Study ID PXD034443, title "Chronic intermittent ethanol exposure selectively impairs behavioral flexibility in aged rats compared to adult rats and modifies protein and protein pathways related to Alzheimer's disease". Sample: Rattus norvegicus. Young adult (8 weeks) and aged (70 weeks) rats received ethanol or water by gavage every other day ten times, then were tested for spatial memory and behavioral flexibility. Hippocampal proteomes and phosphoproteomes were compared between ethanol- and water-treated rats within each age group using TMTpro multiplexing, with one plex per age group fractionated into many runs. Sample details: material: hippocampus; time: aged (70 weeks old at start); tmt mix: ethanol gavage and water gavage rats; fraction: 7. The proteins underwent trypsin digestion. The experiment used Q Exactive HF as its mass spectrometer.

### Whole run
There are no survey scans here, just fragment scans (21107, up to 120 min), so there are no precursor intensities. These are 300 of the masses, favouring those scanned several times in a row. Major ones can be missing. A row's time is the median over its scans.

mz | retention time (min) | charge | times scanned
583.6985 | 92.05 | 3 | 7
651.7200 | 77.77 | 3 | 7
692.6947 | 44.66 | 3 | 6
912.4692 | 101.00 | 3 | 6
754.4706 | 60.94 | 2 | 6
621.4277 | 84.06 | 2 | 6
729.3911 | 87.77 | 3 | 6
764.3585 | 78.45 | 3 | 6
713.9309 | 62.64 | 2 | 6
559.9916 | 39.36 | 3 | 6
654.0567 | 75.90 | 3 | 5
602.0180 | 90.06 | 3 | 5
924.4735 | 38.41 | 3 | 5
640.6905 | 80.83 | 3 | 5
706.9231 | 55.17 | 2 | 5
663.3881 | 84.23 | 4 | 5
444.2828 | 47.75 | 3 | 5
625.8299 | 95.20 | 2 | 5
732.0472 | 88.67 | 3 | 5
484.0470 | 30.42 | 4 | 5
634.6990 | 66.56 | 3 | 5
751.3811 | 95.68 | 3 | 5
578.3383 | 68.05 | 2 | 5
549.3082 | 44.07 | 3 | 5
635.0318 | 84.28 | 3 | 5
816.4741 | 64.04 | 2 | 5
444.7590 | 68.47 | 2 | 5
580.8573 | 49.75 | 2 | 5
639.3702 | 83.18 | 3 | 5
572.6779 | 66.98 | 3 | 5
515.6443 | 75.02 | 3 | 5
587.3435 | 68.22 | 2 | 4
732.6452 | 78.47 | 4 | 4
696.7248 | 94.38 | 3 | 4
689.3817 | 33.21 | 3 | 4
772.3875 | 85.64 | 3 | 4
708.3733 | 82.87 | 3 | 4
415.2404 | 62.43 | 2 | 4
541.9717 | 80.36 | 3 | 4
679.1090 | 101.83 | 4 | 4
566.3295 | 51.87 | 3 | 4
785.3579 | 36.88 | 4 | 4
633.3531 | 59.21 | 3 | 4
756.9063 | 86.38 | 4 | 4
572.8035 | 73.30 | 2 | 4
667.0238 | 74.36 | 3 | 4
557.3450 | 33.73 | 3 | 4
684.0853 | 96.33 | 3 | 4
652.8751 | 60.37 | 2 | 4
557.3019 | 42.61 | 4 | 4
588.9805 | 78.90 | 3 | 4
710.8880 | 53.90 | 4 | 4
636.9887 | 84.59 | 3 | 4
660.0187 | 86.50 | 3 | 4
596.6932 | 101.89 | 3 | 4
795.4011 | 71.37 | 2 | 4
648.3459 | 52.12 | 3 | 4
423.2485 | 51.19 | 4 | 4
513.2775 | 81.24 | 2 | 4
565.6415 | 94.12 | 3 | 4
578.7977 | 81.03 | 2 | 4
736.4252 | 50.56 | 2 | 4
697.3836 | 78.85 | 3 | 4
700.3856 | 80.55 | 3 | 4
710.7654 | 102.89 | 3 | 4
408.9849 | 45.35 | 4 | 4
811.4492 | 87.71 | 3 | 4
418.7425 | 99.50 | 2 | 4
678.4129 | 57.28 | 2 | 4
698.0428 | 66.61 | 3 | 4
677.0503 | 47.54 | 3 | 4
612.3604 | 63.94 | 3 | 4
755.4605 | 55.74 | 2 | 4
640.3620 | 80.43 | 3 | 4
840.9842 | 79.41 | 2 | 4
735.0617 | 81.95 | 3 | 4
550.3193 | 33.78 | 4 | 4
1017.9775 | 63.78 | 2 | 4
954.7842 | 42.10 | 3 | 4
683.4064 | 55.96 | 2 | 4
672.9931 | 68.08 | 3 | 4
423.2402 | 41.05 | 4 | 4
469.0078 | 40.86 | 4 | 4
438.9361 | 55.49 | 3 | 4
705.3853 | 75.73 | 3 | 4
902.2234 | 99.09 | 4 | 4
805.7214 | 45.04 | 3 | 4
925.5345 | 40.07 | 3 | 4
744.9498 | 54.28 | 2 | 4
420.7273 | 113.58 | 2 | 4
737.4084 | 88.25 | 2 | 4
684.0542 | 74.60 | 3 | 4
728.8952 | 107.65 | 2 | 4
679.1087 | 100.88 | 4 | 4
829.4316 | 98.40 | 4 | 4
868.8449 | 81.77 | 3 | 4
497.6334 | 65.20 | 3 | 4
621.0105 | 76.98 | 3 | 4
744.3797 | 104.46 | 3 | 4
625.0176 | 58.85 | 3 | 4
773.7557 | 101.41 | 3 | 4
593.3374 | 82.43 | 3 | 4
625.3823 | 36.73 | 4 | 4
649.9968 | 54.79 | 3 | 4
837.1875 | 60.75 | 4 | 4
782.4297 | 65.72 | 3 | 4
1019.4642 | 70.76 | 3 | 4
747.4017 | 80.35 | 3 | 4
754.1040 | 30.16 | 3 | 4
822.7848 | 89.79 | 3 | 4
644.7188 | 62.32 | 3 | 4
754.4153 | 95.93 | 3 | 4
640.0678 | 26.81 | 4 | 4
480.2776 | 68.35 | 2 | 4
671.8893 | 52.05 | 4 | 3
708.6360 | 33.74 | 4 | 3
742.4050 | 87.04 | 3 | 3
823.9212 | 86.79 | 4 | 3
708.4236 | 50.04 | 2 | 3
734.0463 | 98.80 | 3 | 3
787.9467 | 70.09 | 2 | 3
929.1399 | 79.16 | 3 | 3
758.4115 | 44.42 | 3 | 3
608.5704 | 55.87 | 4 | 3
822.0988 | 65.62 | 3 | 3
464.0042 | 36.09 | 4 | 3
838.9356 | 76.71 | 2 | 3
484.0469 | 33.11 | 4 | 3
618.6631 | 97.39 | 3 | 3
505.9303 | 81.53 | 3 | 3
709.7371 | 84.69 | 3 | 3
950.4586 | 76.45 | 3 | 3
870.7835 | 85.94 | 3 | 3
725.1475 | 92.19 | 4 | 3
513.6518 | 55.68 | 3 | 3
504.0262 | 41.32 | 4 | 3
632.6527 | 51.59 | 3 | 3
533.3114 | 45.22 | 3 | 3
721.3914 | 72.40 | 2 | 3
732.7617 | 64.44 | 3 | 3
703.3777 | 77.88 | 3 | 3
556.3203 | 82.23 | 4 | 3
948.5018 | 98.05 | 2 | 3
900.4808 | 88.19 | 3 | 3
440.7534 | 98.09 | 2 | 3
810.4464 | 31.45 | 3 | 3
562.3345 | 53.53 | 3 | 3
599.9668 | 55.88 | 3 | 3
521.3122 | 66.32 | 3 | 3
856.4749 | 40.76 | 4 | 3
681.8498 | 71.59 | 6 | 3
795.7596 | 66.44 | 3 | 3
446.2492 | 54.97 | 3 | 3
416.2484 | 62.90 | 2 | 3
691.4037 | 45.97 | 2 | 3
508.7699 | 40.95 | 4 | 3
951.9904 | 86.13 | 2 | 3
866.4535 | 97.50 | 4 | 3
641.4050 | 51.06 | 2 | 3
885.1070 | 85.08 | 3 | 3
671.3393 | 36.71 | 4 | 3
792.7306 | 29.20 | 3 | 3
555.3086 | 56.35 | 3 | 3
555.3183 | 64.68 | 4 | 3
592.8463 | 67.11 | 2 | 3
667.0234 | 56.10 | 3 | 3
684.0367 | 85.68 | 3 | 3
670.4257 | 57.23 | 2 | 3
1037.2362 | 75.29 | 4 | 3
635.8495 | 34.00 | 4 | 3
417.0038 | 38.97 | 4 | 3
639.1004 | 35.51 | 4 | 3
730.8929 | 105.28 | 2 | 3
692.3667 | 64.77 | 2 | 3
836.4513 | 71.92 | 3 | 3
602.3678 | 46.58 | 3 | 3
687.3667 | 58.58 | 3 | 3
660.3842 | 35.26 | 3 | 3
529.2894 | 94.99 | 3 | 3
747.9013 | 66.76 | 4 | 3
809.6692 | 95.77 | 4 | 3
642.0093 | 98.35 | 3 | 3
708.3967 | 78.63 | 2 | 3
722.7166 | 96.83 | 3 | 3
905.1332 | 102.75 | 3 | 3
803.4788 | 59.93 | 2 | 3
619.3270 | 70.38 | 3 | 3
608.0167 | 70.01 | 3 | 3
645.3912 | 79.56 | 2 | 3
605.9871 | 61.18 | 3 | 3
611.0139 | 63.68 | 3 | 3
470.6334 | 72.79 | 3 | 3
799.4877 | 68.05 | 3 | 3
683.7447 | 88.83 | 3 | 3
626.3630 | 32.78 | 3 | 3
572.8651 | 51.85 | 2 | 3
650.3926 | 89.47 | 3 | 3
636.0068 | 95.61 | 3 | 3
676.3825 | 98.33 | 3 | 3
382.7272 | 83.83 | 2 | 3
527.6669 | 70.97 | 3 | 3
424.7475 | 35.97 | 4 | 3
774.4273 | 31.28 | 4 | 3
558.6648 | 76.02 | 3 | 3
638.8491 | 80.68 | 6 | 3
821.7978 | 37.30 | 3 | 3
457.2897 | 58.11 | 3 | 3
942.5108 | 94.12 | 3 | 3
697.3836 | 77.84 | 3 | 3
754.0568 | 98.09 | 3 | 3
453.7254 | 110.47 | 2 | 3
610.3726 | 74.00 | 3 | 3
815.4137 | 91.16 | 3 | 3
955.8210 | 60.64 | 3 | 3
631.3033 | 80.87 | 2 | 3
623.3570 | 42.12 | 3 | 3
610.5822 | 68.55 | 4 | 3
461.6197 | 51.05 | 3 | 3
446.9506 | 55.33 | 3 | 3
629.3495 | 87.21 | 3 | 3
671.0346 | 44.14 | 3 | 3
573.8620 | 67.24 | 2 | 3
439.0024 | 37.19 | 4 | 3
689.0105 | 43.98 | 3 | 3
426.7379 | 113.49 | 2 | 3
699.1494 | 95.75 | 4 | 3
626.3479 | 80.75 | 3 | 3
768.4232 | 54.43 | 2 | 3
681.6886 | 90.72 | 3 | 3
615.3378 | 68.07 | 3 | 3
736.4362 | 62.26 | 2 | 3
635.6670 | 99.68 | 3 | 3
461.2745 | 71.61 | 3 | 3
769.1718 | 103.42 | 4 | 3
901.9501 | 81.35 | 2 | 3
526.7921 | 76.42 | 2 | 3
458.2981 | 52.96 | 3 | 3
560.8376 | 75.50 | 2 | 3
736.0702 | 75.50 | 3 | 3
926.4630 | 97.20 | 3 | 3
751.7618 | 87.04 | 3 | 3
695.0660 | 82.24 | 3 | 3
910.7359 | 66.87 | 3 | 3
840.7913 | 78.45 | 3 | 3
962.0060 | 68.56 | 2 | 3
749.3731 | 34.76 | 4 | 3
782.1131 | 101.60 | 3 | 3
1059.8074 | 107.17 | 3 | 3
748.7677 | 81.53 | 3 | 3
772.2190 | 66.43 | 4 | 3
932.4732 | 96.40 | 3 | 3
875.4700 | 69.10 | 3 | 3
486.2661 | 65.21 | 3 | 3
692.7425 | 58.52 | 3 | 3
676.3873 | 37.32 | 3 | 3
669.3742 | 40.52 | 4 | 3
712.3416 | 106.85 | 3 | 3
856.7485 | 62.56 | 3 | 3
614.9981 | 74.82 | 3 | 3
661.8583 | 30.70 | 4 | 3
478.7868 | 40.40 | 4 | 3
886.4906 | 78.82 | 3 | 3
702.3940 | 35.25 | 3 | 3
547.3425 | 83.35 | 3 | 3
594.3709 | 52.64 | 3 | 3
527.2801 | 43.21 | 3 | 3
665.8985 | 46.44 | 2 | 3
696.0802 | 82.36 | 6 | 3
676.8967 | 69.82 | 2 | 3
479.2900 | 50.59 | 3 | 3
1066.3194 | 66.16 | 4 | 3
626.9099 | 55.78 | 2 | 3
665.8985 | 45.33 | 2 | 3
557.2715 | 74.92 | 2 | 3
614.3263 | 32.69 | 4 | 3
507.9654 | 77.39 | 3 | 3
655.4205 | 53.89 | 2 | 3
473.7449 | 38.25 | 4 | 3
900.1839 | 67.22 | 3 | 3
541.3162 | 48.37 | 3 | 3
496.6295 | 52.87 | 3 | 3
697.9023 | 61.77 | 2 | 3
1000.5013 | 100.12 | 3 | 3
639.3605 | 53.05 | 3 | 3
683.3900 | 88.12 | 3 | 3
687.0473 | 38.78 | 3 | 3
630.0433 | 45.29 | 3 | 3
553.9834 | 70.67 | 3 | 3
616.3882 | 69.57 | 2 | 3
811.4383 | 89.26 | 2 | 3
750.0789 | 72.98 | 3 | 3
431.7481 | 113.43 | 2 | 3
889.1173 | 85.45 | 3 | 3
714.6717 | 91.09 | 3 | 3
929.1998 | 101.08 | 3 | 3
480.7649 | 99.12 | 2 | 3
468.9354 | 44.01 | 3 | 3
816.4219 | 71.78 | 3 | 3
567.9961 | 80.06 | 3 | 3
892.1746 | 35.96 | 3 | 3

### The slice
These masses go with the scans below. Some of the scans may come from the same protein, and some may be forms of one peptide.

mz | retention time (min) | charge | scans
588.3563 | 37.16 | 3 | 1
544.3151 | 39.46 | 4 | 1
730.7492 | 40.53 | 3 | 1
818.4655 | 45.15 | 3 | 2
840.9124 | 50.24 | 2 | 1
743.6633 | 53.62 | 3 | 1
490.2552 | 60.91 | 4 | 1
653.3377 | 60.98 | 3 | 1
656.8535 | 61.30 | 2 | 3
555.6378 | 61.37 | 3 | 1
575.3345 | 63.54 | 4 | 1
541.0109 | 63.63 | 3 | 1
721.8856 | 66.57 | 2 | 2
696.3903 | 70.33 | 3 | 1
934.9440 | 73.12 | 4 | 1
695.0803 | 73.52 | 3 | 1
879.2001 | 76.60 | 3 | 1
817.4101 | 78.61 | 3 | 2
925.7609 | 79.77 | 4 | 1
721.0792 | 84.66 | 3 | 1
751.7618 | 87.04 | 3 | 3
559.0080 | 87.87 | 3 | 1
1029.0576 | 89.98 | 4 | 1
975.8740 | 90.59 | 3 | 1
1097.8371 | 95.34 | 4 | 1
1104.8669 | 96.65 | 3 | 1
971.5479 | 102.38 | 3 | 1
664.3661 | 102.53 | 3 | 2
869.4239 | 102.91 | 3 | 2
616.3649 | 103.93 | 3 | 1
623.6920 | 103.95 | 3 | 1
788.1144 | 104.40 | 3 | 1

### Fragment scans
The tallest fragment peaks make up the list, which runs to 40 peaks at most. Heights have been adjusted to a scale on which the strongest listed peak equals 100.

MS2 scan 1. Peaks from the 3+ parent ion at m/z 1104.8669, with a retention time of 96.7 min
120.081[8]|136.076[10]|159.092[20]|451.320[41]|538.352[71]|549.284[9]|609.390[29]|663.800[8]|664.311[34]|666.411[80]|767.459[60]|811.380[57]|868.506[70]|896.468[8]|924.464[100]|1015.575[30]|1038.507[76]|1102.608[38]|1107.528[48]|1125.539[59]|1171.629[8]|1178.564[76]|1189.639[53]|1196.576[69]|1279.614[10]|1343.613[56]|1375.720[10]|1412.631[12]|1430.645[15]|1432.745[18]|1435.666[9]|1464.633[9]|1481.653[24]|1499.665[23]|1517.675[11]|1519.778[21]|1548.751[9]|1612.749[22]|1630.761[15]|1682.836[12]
Candidates: {"[+304.2071]-EDDFLNSAM[+15.9949]SSLYSGWSSFTTGASK[+304.2071]": "high, 99%"}
From: ADP-ribosylation factor GTPase-activating protein 1 (Arfgap1, Q62848)
Assigned peaks: 120.081 imm. F, 136.076 imm. Y, 159.092 imm. W, 451.320 y1, 538.352 y2, 549.284 b2, 609.390 y3, 664.311 b3, 666.411 y4, 767.459 y5, 811.380 b4, 868.506 y6, 896.468 a5, 924.464 b5, 1015.575 y7, 1038.507 b6, 1102.608 y8, 1107.528 b7-H2O, 1125.539 b7, 1171.629 y9-H2O, 1178.564 b8-H2O, 1189.639 y9, 1196.576 b8, 1279.614 b9-CH4SO, 1343.613 b9, 1375.720 y10, 1412.631 b10-H2O, 1430.645 b10, 1432.745 y11, 1499.665 b11-H2O, 1517.675 b11, 1519.778 y12, 1612.749 b12-H2O, 1630.761 b12, 1682.836 y13

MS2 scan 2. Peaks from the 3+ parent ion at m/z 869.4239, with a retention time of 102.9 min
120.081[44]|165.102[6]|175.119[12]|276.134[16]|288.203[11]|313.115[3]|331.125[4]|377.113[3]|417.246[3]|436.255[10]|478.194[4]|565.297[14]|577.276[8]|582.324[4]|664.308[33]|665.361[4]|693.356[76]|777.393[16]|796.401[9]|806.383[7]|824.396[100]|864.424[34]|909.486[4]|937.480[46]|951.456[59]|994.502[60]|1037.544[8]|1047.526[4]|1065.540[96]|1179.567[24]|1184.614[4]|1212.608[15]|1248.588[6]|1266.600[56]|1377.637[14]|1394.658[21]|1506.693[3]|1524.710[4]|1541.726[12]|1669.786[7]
Candidates: {"[+304.2071]-MEQMLGAFQSDLSSISC[+57.0215]EIR": "high, 99%"}
From: Vacuolar protein sorting-associated protein 52 homolog (Vps52, O55166)
Assigned peaks: 120.081 imm. F, 175.119 y1, 276.134 internal-FQ, 288.203 y2, 313.115 internal-QSD-H2O, 331.125 internal-QSD, 377.113 internal-SC[+57.0215]E, 417.246 y3, 436.255 b1, 478.194 internal-FQSD, 565.297 b2, 577.276 y4, 664.308 y5, 665.361 a3, 693.356 b3, 777.393 y6, 796.401 a4, 806.383 b4-H2O, 824.396 b4, 864.424 y7, 909.486 a5, 937.480 b5, 951.456 y8, 994.502 b6, 1037.544 a7, 1047.526 b7-H2O, 1065.540 b7, 1179.567 y10, 1184.614 a8, 1212.608 b8, 1248.588 y11-H2O, 1266.600 y11, 1377.637 y12-NH3, 1394.658 y12, 1524.710 b11-H2O, 1541.726 y13, 1669.786 y15

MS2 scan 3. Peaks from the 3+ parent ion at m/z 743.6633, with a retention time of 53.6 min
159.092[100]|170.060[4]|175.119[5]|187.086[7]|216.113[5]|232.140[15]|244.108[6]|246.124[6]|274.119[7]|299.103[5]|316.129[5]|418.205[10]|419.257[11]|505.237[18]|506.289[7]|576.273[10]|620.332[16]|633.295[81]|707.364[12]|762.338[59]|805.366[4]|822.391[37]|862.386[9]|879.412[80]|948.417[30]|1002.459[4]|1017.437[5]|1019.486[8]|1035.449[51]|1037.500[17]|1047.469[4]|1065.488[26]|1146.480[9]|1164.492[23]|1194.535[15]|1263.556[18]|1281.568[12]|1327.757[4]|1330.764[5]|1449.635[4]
Candidates: {"[+304.2071]-NSNSDGWESWEGASGEGR": "high, 99%"}
From: ADP-ribosylation factor GTPase-activating protein 1 (Arfgap1, Q62848)
Assigned peaks: 159.092 imm. W, 175.119 y1, 216.113 internal-GW-CO, 232.140 y2, 244.108 internal-GW, 246.124 internal-SW-CO, 274.119 internal-SW, 316.129 internal-WE, 418.205 y4, 419.257 b1, 505.237 y5, 506.289 b2, 576.273 y6, 620.332 b3, 633.295 y7, 707.364 b4, 762.338 y8, 805.366 b5-NH3, 822.391 b5, 862.386 b6-NH3, 879.412 b6, 948.417 y9, 1017.437 y10-H2O, 1035.449 y10, 1037.500 a7, 1065.488 b7, 1146.480 y11-H2O, 1164.492 y11, 1194.535 b8, 1263.556 b9-H2O, 1281.568 b9, 1449.635 b10-H2O

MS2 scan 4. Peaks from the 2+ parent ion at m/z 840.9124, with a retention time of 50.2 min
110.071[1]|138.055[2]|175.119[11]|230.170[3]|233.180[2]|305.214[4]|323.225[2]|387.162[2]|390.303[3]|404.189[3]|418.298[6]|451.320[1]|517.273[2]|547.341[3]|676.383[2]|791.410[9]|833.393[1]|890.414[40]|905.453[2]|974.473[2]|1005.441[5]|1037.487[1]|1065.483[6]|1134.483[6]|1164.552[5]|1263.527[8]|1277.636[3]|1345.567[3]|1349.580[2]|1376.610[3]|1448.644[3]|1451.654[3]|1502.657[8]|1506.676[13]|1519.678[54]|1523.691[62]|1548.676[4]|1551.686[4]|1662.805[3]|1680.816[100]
Candidates: {"[+304.2071]-LEEDGGC[+57.0215]VIGGDR": "high, 99%"}
From: Deubiquitinating protein VCPIP1 (Vcpip1, Q8CF97)
Assigned peaks: 175.119 y1, 305.214 intact tag, 387.162 y4-NH3, 390.303 a1, 404.189 y4, 418.298 b1, 517.273 y5, 547.341 b2, 676.383 b3, 791.410 b4, 833.393 y8, 890.414 y9, 905.453 b6, 1005.441 y10, 1037.487 a7, 1065.483 b7, 1134.483 y11, 1164.552 b8, 1263.527 y12, 1277.636 b9, 1680.816 precursor

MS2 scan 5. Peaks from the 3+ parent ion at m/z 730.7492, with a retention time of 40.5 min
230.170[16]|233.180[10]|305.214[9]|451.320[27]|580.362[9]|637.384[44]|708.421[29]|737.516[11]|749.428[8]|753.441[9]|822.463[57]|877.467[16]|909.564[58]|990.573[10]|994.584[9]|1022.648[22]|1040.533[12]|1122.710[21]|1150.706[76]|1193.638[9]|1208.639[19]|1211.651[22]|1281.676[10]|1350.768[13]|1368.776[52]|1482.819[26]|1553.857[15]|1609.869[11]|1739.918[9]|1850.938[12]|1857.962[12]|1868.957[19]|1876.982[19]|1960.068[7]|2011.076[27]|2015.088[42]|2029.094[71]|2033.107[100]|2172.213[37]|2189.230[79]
Candidates: {"[+304.2071]-K[+304.2071]GDLQW[+31.9898]NAGEK[+304.2071]": "fairly high, 90%"}
From: Clathrin coat assembly protein AP180 (Snap91, Q05140)
Assigned peaks: 305.214 intact tag, 451.320 y1, 580.362 y2, 637.384 y3, 708.421 y4, 737.516 b1, 822.463 y5, 909.564 b3, 1022.648 b4, 1040.533 y6, 1122.710 a5, 1150.706 b5, 1281.676 y8, 1350.768 b6-H2O, 1368.776 b6, 1482.819 b7, 1553.857 b8, 1739.918 b10

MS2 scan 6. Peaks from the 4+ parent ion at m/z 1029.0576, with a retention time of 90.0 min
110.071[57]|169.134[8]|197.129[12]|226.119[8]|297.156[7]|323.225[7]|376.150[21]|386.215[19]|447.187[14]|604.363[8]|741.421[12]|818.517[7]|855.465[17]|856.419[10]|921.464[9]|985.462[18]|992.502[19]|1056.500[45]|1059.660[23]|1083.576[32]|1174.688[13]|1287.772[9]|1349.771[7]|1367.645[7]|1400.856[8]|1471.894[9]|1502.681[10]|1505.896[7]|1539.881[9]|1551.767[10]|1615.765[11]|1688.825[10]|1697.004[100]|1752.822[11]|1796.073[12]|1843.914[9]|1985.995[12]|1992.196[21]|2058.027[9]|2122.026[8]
Candidates: {"[+304.2071]-M[+15.9949]GFAEEAPYDAIHVGAAAPVVPQALIDQLK[+304.2071]PGGR": "fairly high, 90%"}
From: Protein-L-isoaspartate(D-aspartate) O-methyltransferase (Pcmt1, P22062)
Assigned peaks: 110.071 imm. H, 169.134 internal-PV-CO, 197.129 internal-PV, 226.119 internal-PQ, 297.156 internal-PQA, 376.150 internal-PYD, 386.215 y4, 447.187 internal-APYD, 818.517 y5, 856.419 b5, 921.464 b6-CH4SO, 985.462 b6, 992.502 b7-CH4SO, 1056.500 b7, 1059.660 y7, 1174.688 y8, 1287.772 y9, 1367.645 b10-CH4SO, 1400.856 y10, 1471.894 y11, 1502.681 b11, 1551.767 b12-CH4SO, 1615.765 b12, 1688.825 b13-CH4SO, 1697.004 y13, 1752.822 b13, 1796.073 y14, 1992.196 y16, 2058.027 b18-CH4SO, 2122.026 b18

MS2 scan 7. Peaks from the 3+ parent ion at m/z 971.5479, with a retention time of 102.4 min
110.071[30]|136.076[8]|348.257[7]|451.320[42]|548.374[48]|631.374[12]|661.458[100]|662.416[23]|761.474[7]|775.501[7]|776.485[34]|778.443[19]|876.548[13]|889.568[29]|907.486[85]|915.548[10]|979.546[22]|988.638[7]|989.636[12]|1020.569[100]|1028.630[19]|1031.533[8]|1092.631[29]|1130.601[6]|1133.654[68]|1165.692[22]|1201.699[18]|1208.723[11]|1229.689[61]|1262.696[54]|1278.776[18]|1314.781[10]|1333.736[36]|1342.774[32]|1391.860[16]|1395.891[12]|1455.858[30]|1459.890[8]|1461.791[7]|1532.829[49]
Candidates: {"[+304.2071]-PGTAFELLEAQAATGYVIDPIK[+304.2071]": "high, 98%"}
From: Plectin (Plec, P30427)
Assigned peaks: 136.076 imm. Y, 451.320 y1, 631.374 b4, 661.458 y3, 776.485 y4, 778.443 b5, 889.568 y5, 907.486 b6, 988.638 y6, 1020.569 b7, 1133.654 b8, 1208.723 y8, 1262.696 b9, 1333.736 b10, 1461.791 b11, 1532.829 b12

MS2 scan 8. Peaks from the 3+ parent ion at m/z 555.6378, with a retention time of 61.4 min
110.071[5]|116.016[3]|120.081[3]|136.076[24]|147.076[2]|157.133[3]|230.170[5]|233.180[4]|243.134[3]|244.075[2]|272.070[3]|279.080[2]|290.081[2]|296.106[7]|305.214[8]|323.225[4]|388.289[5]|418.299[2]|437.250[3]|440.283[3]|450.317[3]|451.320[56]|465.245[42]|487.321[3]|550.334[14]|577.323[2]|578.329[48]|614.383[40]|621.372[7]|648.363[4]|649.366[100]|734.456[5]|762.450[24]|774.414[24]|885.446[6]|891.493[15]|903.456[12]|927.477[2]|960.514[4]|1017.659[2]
Candidates: {"[+304.2071]-C[+57.0215]IAIEC[+57.0215]YK[+304.2071]": "high, 99%"}
From: 3-dehydrosphinganine reductase (Kdsr, A0A8I6AMK1)
Assigned peaks: 136.076 imm. Y, 243.134 internal-IE, 272.070 internal-EC[+57.0215]-H2O, 290.081 internal-EC[+57.0215], 305.214 intact tag, 437.250 a1, 451.320 y1, 465.245 b1, 550.334 a2, 578.329 b2, 614.383 y2, 621.372 a3, 649.366 b3, 734.456 a4, 762.450 b4, 774.414 y3, 885.446 y4-H2O, 891.493 b5, 903.456 y4

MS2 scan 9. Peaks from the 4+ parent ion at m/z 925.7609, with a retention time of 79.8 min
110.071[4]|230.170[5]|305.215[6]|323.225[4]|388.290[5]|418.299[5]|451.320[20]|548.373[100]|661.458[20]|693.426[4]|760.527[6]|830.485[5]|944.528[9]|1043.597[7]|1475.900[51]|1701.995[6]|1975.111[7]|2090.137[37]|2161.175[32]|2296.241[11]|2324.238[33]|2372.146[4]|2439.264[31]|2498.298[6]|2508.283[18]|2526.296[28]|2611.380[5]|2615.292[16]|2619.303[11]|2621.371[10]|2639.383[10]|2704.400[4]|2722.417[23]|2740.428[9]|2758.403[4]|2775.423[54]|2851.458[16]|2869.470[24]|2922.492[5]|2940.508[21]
Candidates: {"[+304.2071]-IQFHNVK[+304.2071]PEC[+57.0215]LDAYN[+0.9840]SLTEAVLPK[+304.2071]": "fairly high, 90%"}
From: Nipsnap homolog 1 (Nipsnap1, A0A8I6ALY8)
Assigned peaks: 110.071 imm. H, 305.215 intact tag, 418.299 b1, 451.320 y1, 548.373 y2, 661.458 y3, 693.426 b3, 760.527 y4, 830.485 b4, 944.528 b5, 1043.597 b6, 1475.900 b7, 1701.995 b9, 1975.111 b11, 2090.137 b12, 2161.175 b13, 2296.241 a14, 2324.238 b14, 2439.264 b15, 2498.298 a16, 2508.283 b16-H2O, 2526.296 b16, 2611.380 a17, 2621.371 b17-H2O, 2639.383 b17, 2722.417 b18-H2O, 2740.428 b18, 2851.458 b19-H2O, 2869.470 b19, 2922.492 b20-H2O, 2940.508 b20

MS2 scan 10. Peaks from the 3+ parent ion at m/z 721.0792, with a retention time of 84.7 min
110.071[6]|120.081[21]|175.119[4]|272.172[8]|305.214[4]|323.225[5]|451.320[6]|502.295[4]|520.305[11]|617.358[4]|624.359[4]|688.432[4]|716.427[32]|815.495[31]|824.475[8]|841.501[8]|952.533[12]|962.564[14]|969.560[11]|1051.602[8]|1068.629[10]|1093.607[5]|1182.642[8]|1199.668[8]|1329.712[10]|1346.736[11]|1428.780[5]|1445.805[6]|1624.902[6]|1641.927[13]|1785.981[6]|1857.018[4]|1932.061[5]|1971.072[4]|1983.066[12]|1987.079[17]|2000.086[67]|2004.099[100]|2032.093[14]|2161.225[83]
Candidates: {"[+304.2071]-AGSPVVFMVQSIVNRPR": "high, 99%"}
From: Multiple PDZ domain protein (Mpdz, O55164)
Assigned peaks: 120.081 imm. F, 175.119 y1, 272.172 y2, 305.214 intact tag, 502.295 b3-H2O, 520.305 b3, 617.358 b4, 624.359 y5-NH3, 688.432 a5, 716.427 b5, 815.495 b6, 824.475 y7-NH3, 841.501 y7, 952.533 y8-NH3, 962.564 b7, 969.560 y8, 1051.602 y9-NH3, 1068.629 y9, 1093.607 b8, 1182.642 y10-NH3, 1199.668 y10, 1329.712 y11-NH3, 1346.736 y11, 1428.780 y12-NH3, 1445.805 y12, 1624.902 y14-NH3, 1641.927 y14, 1785.981 y16, 2161.225 precursor

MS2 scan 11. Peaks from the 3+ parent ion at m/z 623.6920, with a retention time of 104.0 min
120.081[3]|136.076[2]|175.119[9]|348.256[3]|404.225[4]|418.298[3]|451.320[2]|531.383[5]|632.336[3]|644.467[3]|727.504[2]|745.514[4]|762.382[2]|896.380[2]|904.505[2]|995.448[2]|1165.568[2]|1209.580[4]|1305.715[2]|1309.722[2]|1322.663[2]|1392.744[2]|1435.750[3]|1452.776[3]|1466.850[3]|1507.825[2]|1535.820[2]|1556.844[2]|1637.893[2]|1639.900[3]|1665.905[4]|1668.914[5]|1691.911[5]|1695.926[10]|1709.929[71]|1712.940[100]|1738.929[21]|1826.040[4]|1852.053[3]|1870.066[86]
Candidates: {"[+304.2071]-ILITIVEEVETQR and a sodium ion in place of a proton (+21.982 Da), position not fixed by the fragments": "low, 40%", "another sequence or form": "low, 60%"}
From: Plectin (Plec, P30427), if the peptide is right
Assigned peaks: 175.119 y1, 404.225 y3, 418.298 b1, 531.383 b2, 632.336 y5, 644.467 b3, 727.504 b4-H2O, 745.514 b4

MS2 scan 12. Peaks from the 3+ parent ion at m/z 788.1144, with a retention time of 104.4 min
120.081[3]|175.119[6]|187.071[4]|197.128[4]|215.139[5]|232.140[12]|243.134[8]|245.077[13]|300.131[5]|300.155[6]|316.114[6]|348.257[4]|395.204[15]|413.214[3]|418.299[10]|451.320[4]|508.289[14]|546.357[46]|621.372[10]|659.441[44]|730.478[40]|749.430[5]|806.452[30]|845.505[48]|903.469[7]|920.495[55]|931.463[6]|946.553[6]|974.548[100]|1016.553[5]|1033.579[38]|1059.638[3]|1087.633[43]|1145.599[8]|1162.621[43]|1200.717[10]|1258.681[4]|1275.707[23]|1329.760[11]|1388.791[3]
Candidates: {"[+304.2071]-LQIADELLEINGQILYGR": "high, 99%"}
From: Multiple PDZ domain protein (Mpdz, O55164)
Assigned peaks: 175.119 y1, 187.071 internal-AD, 215.139 internal-EL-CO, 232.140 y2, 243.134 internal-EL, 245.077 internal-DE, 300.131 internal-NGQ, 300.155 internal-IAD, 316.114 internal-ADE, 395.204 y3, 413.214 internal-INGQ, 418.299 b1, 508.289 y4, 546.357 b2, 621.372 y5, 659.441 b3, 730.478 b4, 749.430 y6, 806.452 y7, 845.505 b5, 903.469 y8-NH3, 920.495 y8, 946.553 a6, 974.548 b6, 1016.553 y9-NH3, 1033.579 y9, 1059.638 a7, 1087.633 b7, 1145.599 y10-NH3, 1162.621 y10, 1200.717 b8, 1258.681 y11-NH3, 1275.707 y11, 1329.760 b9, 1388.791 y12

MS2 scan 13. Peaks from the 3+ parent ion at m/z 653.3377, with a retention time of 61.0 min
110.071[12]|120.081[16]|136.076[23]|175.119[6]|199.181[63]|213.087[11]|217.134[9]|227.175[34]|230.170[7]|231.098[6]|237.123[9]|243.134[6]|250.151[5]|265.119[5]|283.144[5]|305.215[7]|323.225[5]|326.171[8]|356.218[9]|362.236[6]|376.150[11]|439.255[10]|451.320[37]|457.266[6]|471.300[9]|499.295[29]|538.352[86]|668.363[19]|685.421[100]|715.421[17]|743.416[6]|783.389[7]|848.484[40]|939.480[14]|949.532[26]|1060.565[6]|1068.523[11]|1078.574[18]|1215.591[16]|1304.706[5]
Candidates: {"[+304.2071]-GHPFFEGVDWGHIR": "high, 99%"}
From: non-specific serine/threonine protein kinase (Stk38l, A0ABK0LVI7)
Assigned peaks: 110.071 imm. H, 120.081 imm. F, 175.119 y1, 250.151 b2²⁺, 305.215 intact tag, 326.171 y5-NH3²⁺, 362.236 b1, 471.300 a2, 499.295 b2, 668.363 y5, 715.421 a4, 743.416 b4, 783.389 y6, 939.480 y8, 1068.523 y9, 1215.591 y10

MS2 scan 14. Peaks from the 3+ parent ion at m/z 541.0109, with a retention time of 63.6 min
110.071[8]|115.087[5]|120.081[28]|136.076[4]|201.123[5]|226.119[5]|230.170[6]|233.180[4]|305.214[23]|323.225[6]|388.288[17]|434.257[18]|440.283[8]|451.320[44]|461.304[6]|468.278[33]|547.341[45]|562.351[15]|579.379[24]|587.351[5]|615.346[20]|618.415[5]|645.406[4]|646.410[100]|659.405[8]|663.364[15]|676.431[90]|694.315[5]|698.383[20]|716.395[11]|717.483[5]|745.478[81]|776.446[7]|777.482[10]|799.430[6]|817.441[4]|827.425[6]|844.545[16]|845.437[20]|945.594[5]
Candidates: {"[+304.2071]-EIVVVTPQK[+304.2071]": "high, 99%"}
From: Nuclear pore membrane glycoprotein 210 (Nup210, P11654)
Assigned peaks: 201.123 internal-VT, 226.119 internal-PQ, 305.214 intact tag, 434.257 b1, 451.320 y1, 547.341 b2, 562.351 y2-NH3, 579.379 y2, 618.415 a3, 646.410 b3, 659.405 y3-NH3, 676.431 y3, 717.483 a4, 745.478 b4, 777.482 y4, 844.545 b5, 945.594 b6

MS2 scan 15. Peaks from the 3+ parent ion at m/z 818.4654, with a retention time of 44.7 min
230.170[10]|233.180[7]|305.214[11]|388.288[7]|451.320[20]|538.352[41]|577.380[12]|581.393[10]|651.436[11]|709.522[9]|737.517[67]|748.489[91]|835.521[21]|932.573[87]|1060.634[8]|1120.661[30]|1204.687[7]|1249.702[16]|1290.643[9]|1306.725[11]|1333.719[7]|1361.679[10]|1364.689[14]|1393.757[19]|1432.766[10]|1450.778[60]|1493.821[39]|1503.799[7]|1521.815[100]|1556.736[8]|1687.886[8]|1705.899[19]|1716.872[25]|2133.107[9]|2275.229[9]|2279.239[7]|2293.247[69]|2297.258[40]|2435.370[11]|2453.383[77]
Candidates: {"[+304.2071]-K[+304.2071]PGNN[+0.9840]EGSGAPSPLSK[+304.2071]": "medium, 65%", "[+304.2071]-K[+304.2071]PGN[+0.9840]NEGSGAPSPLSK[+304.2071]": "very low, 30%"}
From: Clathrin coat assembly protein AP180 (Snap91, Q05140)
Assigned peaks, assuming the first: 305.214 intact tag, 451.320 y1, 538.352 y2, 651.436 y3, 709.522 a1, 737.517 b1, 748.489 y4, 835.521 y5, 932.573 y6, 1060.634 y8, 1120.661 b5, 1204.687 y10, 1249.702 b6, 1306.725 b7, 1333.719 y11, 1393.757 b8, 1432.766 b9-H2O, 1450.778 b9, 1493.821 a10, 1503.799 b10-H2O, 1521.815 b10, 1687.886 b12-H2O, 1705.899 b12, 1716.872 y15, 2453.383 precursor

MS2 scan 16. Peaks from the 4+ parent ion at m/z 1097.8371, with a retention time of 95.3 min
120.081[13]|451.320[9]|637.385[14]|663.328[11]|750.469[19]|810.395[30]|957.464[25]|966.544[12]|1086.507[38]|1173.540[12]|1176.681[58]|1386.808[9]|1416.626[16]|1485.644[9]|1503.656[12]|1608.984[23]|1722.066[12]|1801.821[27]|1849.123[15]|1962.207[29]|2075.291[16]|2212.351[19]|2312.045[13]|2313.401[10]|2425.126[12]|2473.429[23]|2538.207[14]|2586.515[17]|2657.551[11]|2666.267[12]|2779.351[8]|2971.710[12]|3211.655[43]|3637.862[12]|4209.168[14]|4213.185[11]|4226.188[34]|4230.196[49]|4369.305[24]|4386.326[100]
Candidates: {"[+304.2071]-DENFFESQDSINALC[+57.0215]THLLQLK[+304.2071]PITDLGEK[+304.2071]": "high, 99%"}
From: Damage-control phosphatase ARMT1 (Armt1, Q6AYT5)
Assigned peaks: 120.081 imm. F, 451.320 y1, 637.385 y3, 663.328 b3, 750.469 y4, 810.395 b4, 957.464 b5, 966.544 y6, 1086.507 b6, 1173.540 b7, 1176.681 y8, 1386.808 y19²⁺, 1416.626 b9, 1485.644 b10-H2O, 1503.656 b10, 1608.984 y9, 1722.066 y10, 1801.821 b13

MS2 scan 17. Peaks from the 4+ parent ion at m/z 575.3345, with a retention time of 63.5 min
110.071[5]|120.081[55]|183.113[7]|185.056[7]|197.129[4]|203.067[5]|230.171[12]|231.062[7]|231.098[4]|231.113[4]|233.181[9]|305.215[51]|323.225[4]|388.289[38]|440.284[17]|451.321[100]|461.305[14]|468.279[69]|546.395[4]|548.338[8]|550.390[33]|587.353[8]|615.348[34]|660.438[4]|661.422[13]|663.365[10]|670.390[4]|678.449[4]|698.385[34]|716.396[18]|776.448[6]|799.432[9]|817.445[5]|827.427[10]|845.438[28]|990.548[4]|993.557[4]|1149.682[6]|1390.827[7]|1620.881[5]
Candidates: unknown

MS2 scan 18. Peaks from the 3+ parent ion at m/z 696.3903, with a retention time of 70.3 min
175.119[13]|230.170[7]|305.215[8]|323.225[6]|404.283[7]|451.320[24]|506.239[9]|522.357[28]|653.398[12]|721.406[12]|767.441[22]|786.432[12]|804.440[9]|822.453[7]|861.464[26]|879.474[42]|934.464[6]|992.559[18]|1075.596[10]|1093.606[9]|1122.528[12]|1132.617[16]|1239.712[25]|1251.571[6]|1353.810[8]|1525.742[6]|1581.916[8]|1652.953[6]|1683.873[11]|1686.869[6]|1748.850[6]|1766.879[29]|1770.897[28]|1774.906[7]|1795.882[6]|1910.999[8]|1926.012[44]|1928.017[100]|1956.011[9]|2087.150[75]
Candidates: {"[+304.2071]-DTVTTGLTGAVNMAK[+304.2071]": "high, 99%"}
From: Perilipin 4 (Plin4, M0R7S5)
Assigned peaks: 305.215 intact tag, 451.320 y1, 522.357 y2, 653.398 y3, 721.406 b4, 767.441 y4, 804.440 b5-H2O, 822.453 b5, 861.464 b6-H2O, 879.474 b6, 992.559 b7, 1075.596 b8-H2O, 1093.606 b8, 1132.617 b9-H2O

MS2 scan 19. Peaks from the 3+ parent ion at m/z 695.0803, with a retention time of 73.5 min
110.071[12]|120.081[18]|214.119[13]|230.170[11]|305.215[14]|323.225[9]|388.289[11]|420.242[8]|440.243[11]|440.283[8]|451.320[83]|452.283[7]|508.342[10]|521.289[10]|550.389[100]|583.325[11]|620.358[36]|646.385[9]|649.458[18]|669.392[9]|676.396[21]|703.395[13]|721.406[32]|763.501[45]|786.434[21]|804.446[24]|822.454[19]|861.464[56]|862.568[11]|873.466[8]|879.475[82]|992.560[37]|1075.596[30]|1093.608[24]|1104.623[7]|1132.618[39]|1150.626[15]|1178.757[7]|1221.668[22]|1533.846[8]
Candidates: {"[+304.2071]-DTVTTGLTGAVNVVK[+304.2071]": "high, 99%"}
From: Perilipin 4 (Plin4, M0R7S5)
Assigned peaks: 214.119 internal-VN, 305.215 intact tag, 420.242 b1, 451.320 y1, 521.289 b2, 550.389 y2, 620.358 b3, 649.458 y3, 703.395 b4-H2O, 721.406 b4, 763.501 y4, 804.446 b5-H2O, 822.454 b5, 861.464 b6-H2O, 862.568 y5, 879.475 b6, 992.560 b7, 1075.596 b8-H2O, 1093.608 b8, 1132.618 b9-H2O, 1150.626 b9, 1221.668 b10, 1533.846 b13

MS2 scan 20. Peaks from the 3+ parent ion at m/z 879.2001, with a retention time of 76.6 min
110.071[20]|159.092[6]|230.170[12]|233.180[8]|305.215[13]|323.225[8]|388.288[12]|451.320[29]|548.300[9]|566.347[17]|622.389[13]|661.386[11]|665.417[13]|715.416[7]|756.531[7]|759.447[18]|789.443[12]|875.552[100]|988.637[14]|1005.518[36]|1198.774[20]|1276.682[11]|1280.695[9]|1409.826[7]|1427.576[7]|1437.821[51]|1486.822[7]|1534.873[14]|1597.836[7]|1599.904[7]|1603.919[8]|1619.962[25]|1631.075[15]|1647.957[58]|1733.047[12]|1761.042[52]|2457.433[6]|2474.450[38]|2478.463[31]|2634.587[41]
Candidates: {"[+304.2071]-NELQTDK[+304.2071]PIIPLVDK[+304.2071]": "high, 99%"}
From: Damage-control phosphatase ARMT1 (Armt1, Q6AYT5)
Assigned peaks: 305.215 intact tag, 451.320 y1, 548.300 b2, 566.347 y2, 661.386 b3, 665.417 y3, 756.531 internal-K[+304.2071]PII, 789.443 b4, 875.552 y5, 988.637 y6, 1005.518 b6, 1198.774 y8, 1409.826 a7, 1437.821 b7, 1534.873 b8, 1619.962 a9, 1631.075 y9, 1647.957 b9, 1733.047 a10, 1761.042 b10

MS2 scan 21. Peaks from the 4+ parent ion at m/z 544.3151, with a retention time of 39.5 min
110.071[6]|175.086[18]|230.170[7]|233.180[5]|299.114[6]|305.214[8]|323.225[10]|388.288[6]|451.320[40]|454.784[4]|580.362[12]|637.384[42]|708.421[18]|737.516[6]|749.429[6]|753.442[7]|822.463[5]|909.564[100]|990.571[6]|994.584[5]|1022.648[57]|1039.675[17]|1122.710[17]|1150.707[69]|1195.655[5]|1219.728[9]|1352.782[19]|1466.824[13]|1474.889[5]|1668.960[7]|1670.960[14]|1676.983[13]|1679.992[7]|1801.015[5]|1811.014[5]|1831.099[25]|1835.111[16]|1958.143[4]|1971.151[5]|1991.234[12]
Relative to scan 5, this peptide measures about 15.99 Da lighter. Shared peaks include scan 5's b3, b4, b5, y1, y2, y3, y4 and y5. Moved by the same mass: that scan's b6 to 1352.782, b7 to 1466.824.
Candidates: {"[+304.2071]-K[+304.2071]GDLQW[+15.9949]NAGEK[+304.2071]": "fairly high, 90%"}
From: Clathrin coat assembly protein AP180 (Snap91, Q05140)
Assigned peaks: 305.214 intact tag, 451.320 y1, 580.362 y2, 637.384 y3, 708.421 y4, 737.516 b1, 822.463 y5, 909.564 b3, 1022.648 b4, 1122.710 a5, 1150.707 b5, 1352.782 b6, 1466.824 b7

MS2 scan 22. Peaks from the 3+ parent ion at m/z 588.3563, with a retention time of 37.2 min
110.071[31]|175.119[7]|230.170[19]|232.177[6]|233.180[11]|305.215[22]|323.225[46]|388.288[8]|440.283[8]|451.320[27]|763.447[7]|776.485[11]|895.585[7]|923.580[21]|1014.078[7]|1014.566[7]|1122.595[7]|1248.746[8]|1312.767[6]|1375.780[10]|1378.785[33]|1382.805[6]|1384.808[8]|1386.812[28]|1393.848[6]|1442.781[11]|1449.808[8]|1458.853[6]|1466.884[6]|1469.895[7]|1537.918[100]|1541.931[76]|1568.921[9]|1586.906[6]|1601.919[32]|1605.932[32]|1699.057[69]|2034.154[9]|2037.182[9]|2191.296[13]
Candidates: {"[+304.2071]-K[+304.2071]ADM[+15.9949]LEK[+304.2071]": "fairly high, 90%"}
From: non-specific serine/threonine protein kinase (Stk38l, A0ABK0LVI7)
Assigned peaks: 305.215 intact tag, 451.320 y1, 776.485 y4-CH4SO, 895.585 a3, 923.580 b3, 1248.746 b6-CH4SO, 1312.767 b6

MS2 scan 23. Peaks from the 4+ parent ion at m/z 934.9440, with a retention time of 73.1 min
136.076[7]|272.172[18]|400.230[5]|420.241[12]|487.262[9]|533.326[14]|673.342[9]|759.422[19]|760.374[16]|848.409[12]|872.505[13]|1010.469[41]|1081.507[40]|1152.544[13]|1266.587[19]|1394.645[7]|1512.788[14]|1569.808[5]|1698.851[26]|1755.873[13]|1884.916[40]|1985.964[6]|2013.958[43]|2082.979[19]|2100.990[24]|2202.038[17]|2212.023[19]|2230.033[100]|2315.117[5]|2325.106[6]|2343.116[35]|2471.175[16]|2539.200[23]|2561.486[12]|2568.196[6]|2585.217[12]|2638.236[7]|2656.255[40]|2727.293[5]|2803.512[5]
Candidates: {"[+304.2071]-DIPELPEREEGEGEESELQNAAYSSWSQPR": "high, 99%"}
From: Multiple PDZ domain protein (Mpdz, O55164)
Assigned peaks: 136.076 imm. Y, 272.172 y2, 400.230 y3, 420.241 b1, 487.262 y4, 533.326 b2, 673.342 y5, 759.422 b4, 760.374 y6, 872.505 b5, 1010.469 y8, 1081.507 y9, 1152.544 y10, 1266.587 y11, 1394.645 y12, 1512.788 b10, 1569.808 b11, 1698.851 b12, 1755.873 b13, 1884.916 b14, 1985.964 a15, 2013.958 b15, 2082.979 b16-H2O, 2100.990 b16, 2202.038 a17, 2212.023 b17-H2O, 2230.033 b17, 2315.117 a18, 2325.106 b18-H2O, 2343.116 b18, 2471.175 b19, 2568.196 b20-NH3, 2585.217 b20, 2638.236 b21-H2O, 2656.255 b21, 2727.293 b22

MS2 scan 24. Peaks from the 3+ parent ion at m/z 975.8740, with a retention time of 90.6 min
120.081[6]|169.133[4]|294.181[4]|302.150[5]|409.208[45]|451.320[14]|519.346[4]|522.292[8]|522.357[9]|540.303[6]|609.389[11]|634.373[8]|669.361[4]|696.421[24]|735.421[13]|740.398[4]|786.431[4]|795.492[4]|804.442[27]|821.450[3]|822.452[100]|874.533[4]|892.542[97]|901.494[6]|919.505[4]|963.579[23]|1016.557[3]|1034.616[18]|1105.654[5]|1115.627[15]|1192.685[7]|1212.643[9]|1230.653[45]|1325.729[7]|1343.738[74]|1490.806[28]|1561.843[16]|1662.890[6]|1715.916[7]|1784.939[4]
Candidates: {"[+304.2071]-TIDTSPPVDIFATASAAAPVSSAK[+304.2071]": "high, 99%"}
From: Clathrin coat assembly protein AP180 (Snap91, Q05140)
Assigned peaks: 120.081 imm. F, 294.181 internal-PPV, 409.208 internal-PPVD, 451.320 y1, 519.346 b2, 522.292 internal-PPVDI, 522.357 y2, 609.389 y3, 634.373 b3, 669.361 internal-PPVDIF, 696.421 y4, 735.421 b4, 795.492 y5, 804.442 b5-H2O, 822.452 b5, 874.533 y6-H2O, 892.542 y6, 901.494 b6-H2O, 919.505 b6, 963.579 y7, 1016.557 b7, 1034.616 y8, 1105.654 y9, 1115.627 b8, 1192.685 y10, 1212.643 b9-H2O, 1230.653 b9, 1325.729 b10-H2O, 1343.738 b10, 1490.806 b11, 1561.843 b12, 1662.890 b13, 1715.916 b14-H2O

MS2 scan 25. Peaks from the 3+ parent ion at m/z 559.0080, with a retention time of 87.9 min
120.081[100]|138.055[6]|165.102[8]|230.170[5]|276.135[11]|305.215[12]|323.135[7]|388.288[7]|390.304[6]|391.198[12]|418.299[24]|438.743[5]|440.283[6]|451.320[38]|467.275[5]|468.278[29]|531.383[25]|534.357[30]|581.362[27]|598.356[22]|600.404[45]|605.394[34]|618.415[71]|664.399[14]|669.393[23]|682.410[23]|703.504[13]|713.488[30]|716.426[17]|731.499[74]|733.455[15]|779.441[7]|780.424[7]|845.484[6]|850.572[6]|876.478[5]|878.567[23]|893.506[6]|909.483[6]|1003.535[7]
Candidates: {"[+304.2071]-LISLFQAM[+15.9949]K[+304.2071]": "high, 99%"}
From: Plectin (Plec, P30427)
Assigned peaks: 120.081 imm. F, 276.135 internal-FQ, 305.215 intact tag, 390.304 a1, 418.299 b1, 451.320 y1, 531.383 b2, 534.357 y2-CH4SO, 598.356 y2, 600.404 b3-H2O, 605.394 y3-CH4SO, 618.415 b3, 669.393 y3, 703.504 a4, 713.488 b4-H2O, 731.499 b4, 733.455 y4-CH4SO, 779.441 y4-H2O, 780.424 y4-NH3, 850.572 a5, 878.567 b5

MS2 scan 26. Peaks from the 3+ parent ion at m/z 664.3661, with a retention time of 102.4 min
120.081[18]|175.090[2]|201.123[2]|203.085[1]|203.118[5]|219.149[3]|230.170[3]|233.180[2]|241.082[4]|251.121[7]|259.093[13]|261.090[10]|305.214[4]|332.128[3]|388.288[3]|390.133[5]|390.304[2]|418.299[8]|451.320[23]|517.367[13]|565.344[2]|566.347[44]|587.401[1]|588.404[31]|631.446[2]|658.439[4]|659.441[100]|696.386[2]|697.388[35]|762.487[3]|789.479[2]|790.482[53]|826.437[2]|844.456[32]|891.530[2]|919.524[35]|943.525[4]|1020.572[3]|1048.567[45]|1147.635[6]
Candidates: {"[+304.2071]-LVAAMEEVFMDK[+304.2071]": "high, 99%"}
From: Deubiquitinating protein VCPIP1 (Vcpip1, Q8CF97)
Assigned peaks: 120.081 imm. F, 175.090 internal-AM-CO, 203.085 internal-AM, 241.082 internal-EE-H2O, 259.093 internal-EE, 261.090 internal-ME, 305.214 intact tag, 332.128 internal-AME, 390.133 internal-MEE, 390.304 a1, 418.299 b1, 451.320 y1, 517.367 b2, 566.347 y2, 588.404 b3, 631.446 a4, 659.441 b4, 697.388 y3, 762.487 a5, 790.482 b5, 844.456 y4, 891.530 a6, 919.524 b6, 943.525 y5, 1020.572 a7, 1048.567 b7, 1147.635 b8

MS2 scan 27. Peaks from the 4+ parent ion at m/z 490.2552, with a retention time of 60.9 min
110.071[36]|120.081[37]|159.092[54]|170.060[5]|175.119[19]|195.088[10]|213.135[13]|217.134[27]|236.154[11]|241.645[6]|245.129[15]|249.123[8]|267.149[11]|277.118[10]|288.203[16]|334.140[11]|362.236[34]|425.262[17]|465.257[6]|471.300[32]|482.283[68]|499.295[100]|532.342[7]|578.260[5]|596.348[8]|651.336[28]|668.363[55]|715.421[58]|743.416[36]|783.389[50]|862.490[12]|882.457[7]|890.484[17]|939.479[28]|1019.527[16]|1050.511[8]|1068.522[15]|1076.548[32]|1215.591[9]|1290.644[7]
The same neutral mass as scan 13, at another charge and at about the same time. Shared peaks include that scan's b2, b4, y1, y5, y6, y8, y9 and y10.
Candidates: {"[+304.2071]-GHPFFEGVDWGHIR": "high, 99%"}
From: non-specific serine/threonine protein kinase (Stk38l, A0ABK0LVI7)
Assigned peaks: 110.071 imm. H, 120.081 imm. F, 159.092 imm. W, 175.119 y1, 195.088 internal-GH, 213.135 y3²⁺, 217.134 internal-PF-CO, 241.645 y4²⁺, 245.129 internal-PF, 249.123 internal-FE-CO, 277.118 internal-FE, 288.203 y2, 334.140 internal-FEG, 362.236 b1, 425.262 y3, 465.257 y4-NH3, 471.300 a2, 482.283 y4, 499.295 b2, 578.260 internal-PFFEG, 596.348 b3, 651.336 y5-NH3, 668.363 y5, 715.421 a4, 743.416 b4, 783.389 y6, 862.490 a5, 882.457 y7, 890.484 b5, 939.479 y8, 1019.527 b6, 1050.511 y9-H2O, 1068.522 y9, 1076.548 b7, 1215.591 y10, 1290.644 b9

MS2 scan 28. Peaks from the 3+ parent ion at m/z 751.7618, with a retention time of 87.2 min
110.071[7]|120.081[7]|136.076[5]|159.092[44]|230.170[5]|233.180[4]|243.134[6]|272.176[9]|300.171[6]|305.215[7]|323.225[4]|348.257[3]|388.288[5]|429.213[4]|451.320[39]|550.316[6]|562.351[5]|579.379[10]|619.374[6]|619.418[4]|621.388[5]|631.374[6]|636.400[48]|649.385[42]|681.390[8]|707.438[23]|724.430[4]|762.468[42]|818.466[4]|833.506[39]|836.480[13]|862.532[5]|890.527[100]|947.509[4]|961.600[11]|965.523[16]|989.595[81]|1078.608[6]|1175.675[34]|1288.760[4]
Candidates: {"[+304.2071]-GTSVIAGVWLEEAGQK[+304.2071]": "high, 99%"}
From: Plectin (Plec, P30427)
Assigned peaks: 159.092 imm. W, 243.134 internal-LE, 272.176 internal-WL-CO, 300.171 internal-WL, 305.215 intact tag, 429.213 internal-WLE, 451.320 y1, 550.316 b3, 562.351 y2-NH3, 579.379 y2, 619.374 y3-NH3, 621.388 a4, 631.374 b4-H2O, 636.400 y3, 649.385 b4, 707.438 y4, 762.468 b5, 818.466 y5-H2O, 833.506 b6, 836.480 y5, 862.532 a7, 890.527 b7, 947.509 y6-H2O, 961.600 a8, 965.523 y6, 989.595 b8, 1078.608 y7, 1175.675 b9, 1288.760 b10

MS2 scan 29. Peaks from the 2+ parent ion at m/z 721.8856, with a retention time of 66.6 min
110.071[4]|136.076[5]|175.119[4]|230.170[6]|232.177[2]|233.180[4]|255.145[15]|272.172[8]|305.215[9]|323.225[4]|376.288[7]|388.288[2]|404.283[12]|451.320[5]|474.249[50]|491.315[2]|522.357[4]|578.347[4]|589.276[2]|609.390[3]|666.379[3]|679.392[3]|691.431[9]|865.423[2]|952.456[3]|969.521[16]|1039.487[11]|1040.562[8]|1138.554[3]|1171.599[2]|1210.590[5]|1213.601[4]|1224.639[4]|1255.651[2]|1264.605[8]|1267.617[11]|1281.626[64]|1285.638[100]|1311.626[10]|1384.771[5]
Candidates: {"[+304.2071]-VSSLYDAMPR": "high, 99%"}
From: Plectin (Plec, P30427)
Assigned peaks: 136.076 imm. Y, 175.119 y1, 255.145 y2-NH3, 272.172 y2, 305.215 intact tag, 376.288 a1, 404.283 b1, 474.249 y4, 491.315 b2, 578.347 b3, 589.276 y5, 691.431 b4, 865.423 y7, 952.456 y8, 969.521 b6, 1039.487 y9, 1040.562 b7, 1171.599 b8

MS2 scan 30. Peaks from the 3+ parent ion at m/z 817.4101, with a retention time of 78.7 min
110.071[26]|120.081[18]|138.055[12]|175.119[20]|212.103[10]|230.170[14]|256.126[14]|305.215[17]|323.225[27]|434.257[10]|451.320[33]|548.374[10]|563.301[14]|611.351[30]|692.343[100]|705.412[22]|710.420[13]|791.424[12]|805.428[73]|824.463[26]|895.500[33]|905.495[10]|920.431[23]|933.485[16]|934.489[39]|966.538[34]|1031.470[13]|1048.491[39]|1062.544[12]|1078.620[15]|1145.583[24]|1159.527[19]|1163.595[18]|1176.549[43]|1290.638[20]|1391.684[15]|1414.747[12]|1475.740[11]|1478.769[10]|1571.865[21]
Candidates: {"[+304.2071]-EEELQQTLQQEQNMLER": "fairly high, 90%"}
From: Plectin (Plec, P30427)
Assigned peaks: 175.119 y1, 305.215 intact tag, 434.257 b1, 563.301 b2, 692.343 b3, 805.428 b4, 905.495 a5, 933.485 b5

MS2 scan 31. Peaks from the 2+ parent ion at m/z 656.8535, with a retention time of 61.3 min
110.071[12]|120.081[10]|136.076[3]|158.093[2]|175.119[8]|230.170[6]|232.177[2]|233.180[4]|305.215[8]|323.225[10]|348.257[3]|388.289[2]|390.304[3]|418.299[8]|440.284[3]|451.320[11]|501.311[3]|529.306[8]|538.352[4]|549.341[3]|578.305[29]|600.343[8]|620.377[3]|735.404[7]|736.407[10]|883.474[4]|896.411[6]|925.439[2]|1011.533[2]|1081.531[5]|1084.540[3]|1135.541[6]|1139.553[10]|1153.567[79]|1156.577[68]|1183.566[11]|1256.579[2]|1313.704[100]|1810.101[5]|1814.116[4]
Candidates: {"[+304.2071]-LMADFQAGR": "high, 99%"}
From: Plectin (Plec, P30427)
Assigned peaks: 120.081 imm. F, 158.093 y1-NH3, 175.119 y1, 305.215 intact tag, 390.304 a1, 418.299 b1, 549.341 b2, 578.305 y5, 620.377 b3, 735.404 b4

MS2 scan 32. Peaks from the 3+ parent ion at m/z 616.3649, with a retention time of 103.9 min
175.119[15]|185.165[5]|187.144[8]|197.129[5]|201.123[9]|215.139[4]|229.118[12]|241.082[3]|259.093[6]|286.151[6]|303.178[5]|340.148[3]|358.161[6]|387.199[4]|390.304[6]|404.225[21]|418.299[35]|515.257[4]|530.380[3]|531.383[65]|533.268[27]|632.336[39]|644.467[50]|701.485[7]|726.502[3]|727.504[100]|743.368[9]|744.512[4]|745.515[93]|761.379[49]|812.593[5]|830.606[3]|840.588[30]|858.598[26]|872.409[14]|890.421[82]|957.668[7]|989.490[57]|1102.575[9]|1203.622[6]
Candidates: {"[+304.2071]-ILITIVEEVETQR": "high, 99%"}
From: Plectin (Plec, P30427)
Assigned peaks: 175.119 y1, 187.144 internal-IT-CO, 197.129 internal-IT-H2O, 201.123 internal-VE-CO, 215.139 internal-IT, 229.118 internal-VE, 241.082 internal-EE-H2O, 259.093 internal-EE, 286.151 y2-NH3, 303.178 y2, 340.148 internal-VEE-H2O, 358.161 internal-VEE, 387.199 y3-NH3, 390.304 a1, 404.225 y3, 418.299 b1, 515.257 y4-H2O, 531.383 b2, 533.268 y4, 632.336 y5, 644.467 b3, 727.504 b4-H2O, 743.368 y6-H2O, 745.515 b4, 761.379 y6, 830.606 a5, 840.588 b5-H2O, 858.598 b5, 872.409 y7-H2O, 890.421 y7, 957.668 b6, 989.490 y8, 1102.575 y9, 1203.622 y10

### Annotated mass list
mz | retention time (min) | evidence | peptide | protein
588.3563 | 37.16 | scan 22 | [+304.2071]-K[+304.2071]ADM[+15.9949]LEK[+304.2071] | Stk38l
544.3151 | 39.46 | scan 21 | [+304.2071]-K[+304.2071]GDLQW[+15.9949]NAGEK[+304.2071] | Snap91
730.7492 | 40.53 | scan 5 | [+304.2071]-K[+304.2071]GDLQW[+31.9898]NAGEK[+304.2071] | Snap91
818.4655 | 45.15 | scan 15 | [+304.2071]-K[+304.2071]PGNN[+0.9840]EGSGAPSPLSK[+304.2071] (site uncertain) | Snap91
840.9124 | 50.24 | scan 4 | [+304.2071]-LEEDGGC[+57.0215]VIGGDR | Vcpip1
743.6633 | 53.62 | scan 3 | [+304.2071]-NSNSDGWESWEGASGEGR | Arfgap1
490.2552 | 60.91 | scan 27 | [+304.2071]-GHPFFEGVDWGHIR | Stk38l
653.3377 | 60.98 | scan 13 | [+304.2071]-GHPFFEGVDWGHIR | Stk38l
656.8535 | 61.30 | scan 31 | [+304.2071]-LMADFQAGR | Plec
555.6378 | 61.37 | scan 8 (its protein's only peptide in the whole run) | [+304.2071]-C[+57.0215]IAIEC[+57.0215]YK[+304.2071] | Kdsr (rests on one peptide)
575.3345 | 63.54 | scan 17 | no label | -
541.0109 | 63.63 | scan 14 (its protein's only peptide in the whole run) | [+304.2071]-EIVVVTPQK[+304.2071] | Nup210 (rests on one peptide)
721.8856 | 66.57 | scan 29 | [+304.2071]-VSSLYDAMPR | Plec
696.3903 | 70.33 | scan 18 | [+304.2071]-DTVTTGLTGAVNMAK[+304.2071] | Plin4
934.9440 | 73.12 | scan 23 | [+304.2071]-DIPELPEREEGEGEESELQNAAYSSWSQPR | Mpdz
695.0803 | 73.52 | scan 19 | [+304.2071]-DTVTTGLTGAVNVVK[+304.2071] | Plin4
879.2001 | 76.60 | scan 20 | [+304.2071]-NELQTDK[+304.2071]PIIPLVDK[+304.2071] | Armt1
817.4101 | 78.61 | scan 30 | [+304.2071]-EEELQQTLQQEQNMLER | Plec
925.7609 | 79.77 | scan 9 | [+304.2071]-IQFHNVK[+304.2071]PEC[+57.0215]LDAYN[+0.9840]SLTEAVLPK[+304.2071] | Nipsnap1
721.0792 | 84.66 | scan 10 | [+304.2071]-AGSPVVFMVQSIVNRPR | Mpdz
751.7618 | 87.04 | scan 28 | [+304.2071]-GTSVIAGVWLEEAGQK[+304.2071] | Plec
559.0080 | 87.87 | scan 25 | [+304.2071]-LISLFQAM[+15.9949]K[+304.2071] | Plec
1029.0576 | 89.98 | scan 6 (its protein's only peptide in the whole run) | [+304.2071]-M[+15.9949]GFAEEAPYDAIHVGAAAPVVPQALIDQLK[+304.2071]PGGR | Pcmt1 (rests on one peptide)
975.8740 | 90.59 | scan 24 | [+304.2071]-TIDTSPPVDIFATASAAAPVSSAK[+304.2071] | Snap91
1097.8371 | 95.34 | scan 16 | [+304.2071]-DENFFESQDSINALC[+57.0215]THLLQLK[+304.2071]PITDLGEK[+304.2071] | Armt1
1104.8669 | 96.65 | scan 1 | [+304.2071]-EDDFLNSAM[+15.9949]SSLYSGWSSFTTGASK[+304.2071] | Arfgap1
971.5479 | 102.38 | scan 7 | [+304.2071]-PGTAFELLEAQAATGYVIDPIK[+304.2071] | Plec
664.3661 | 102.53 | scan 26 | [+304.2071]-LVAAMEEVFMDK[+304.2071] | Vcpip1
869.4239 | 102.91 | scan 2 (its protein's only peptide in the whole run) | [+304.2071]-MEQMLGAFQSDLSSISC[+57.0215]EIR | Vps52 (rests on one peptide)
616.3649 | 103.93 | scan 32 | [+304.2071]-ILITIVEEVETQR | Plec
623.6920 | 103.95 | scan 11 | [+304.2071]-ILITIVEEVETQR + a sodium ion in place of a proton (+21.982 Da) (site open) (only a guess) | Plec, if the peptide is right
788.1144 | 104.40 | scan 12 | [+304.2071]-LQIADELLEINGQILYGR | Mpdz

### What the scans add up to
- Scans 1 and 3: 2 peptides of ADP-ribosylation factor GTPase-activating protein 1 (Arfgap1, Q62848). These scans cover residues 196-220 and 376-393 of its 415 residues.
- Scans 4 and 26: 2 peptides of Deubiquitinating protein VCPIP1 (Vcpip1, Q8CF97). These scans cover residues 390-402 and 412-423 of its 1221 residues.
- Scans 5, 15, 21 and 24: 3 peptides of Clathrin coat assembly protein AP180 (Snap91, Q05140). These scans cover residues 289-304, 321-344 and 789-799 of its 915 residues.
- Scans 7, 25, 28, 29, 30, 31 and 32: 7 peptides of Plectin (Plec, P30427). These scans cover residues 398-407, 2202-2218, 3162-3177, 3427-3439, 3744-3752, 4100-4121 and 4162-4170 of its 4687 residues. Scan 11 may belong here too.
- Scans 10, 12 and 23: 3 peptides of Multiple PDZ domain protein (Mpdz, O55164). These scans cover residues 1108-1137, 1218-1234 and 1379-1396 of its 2054 residues.
- Scans 13, 22 and 27: 2 peptides of non-specific serine/threonine protein kinase (Stk38l, A0ABK0LVI7). These scans cover residues 132-138 and 388-401 of its 473 residues.
- Scans 16 and 20: 2 peptides of Damage-control phosphatase ARMT1 (Armt1, Q6AYT5). These scans cover residues 67-81 and 145-174 of its 439 residues.
- Scans 18 and 19: 2 peptides of Perilipin 4 (Plin4, M0R7S5). These scans cover residues 164-178 and 1088-1102 of its 1490 residues.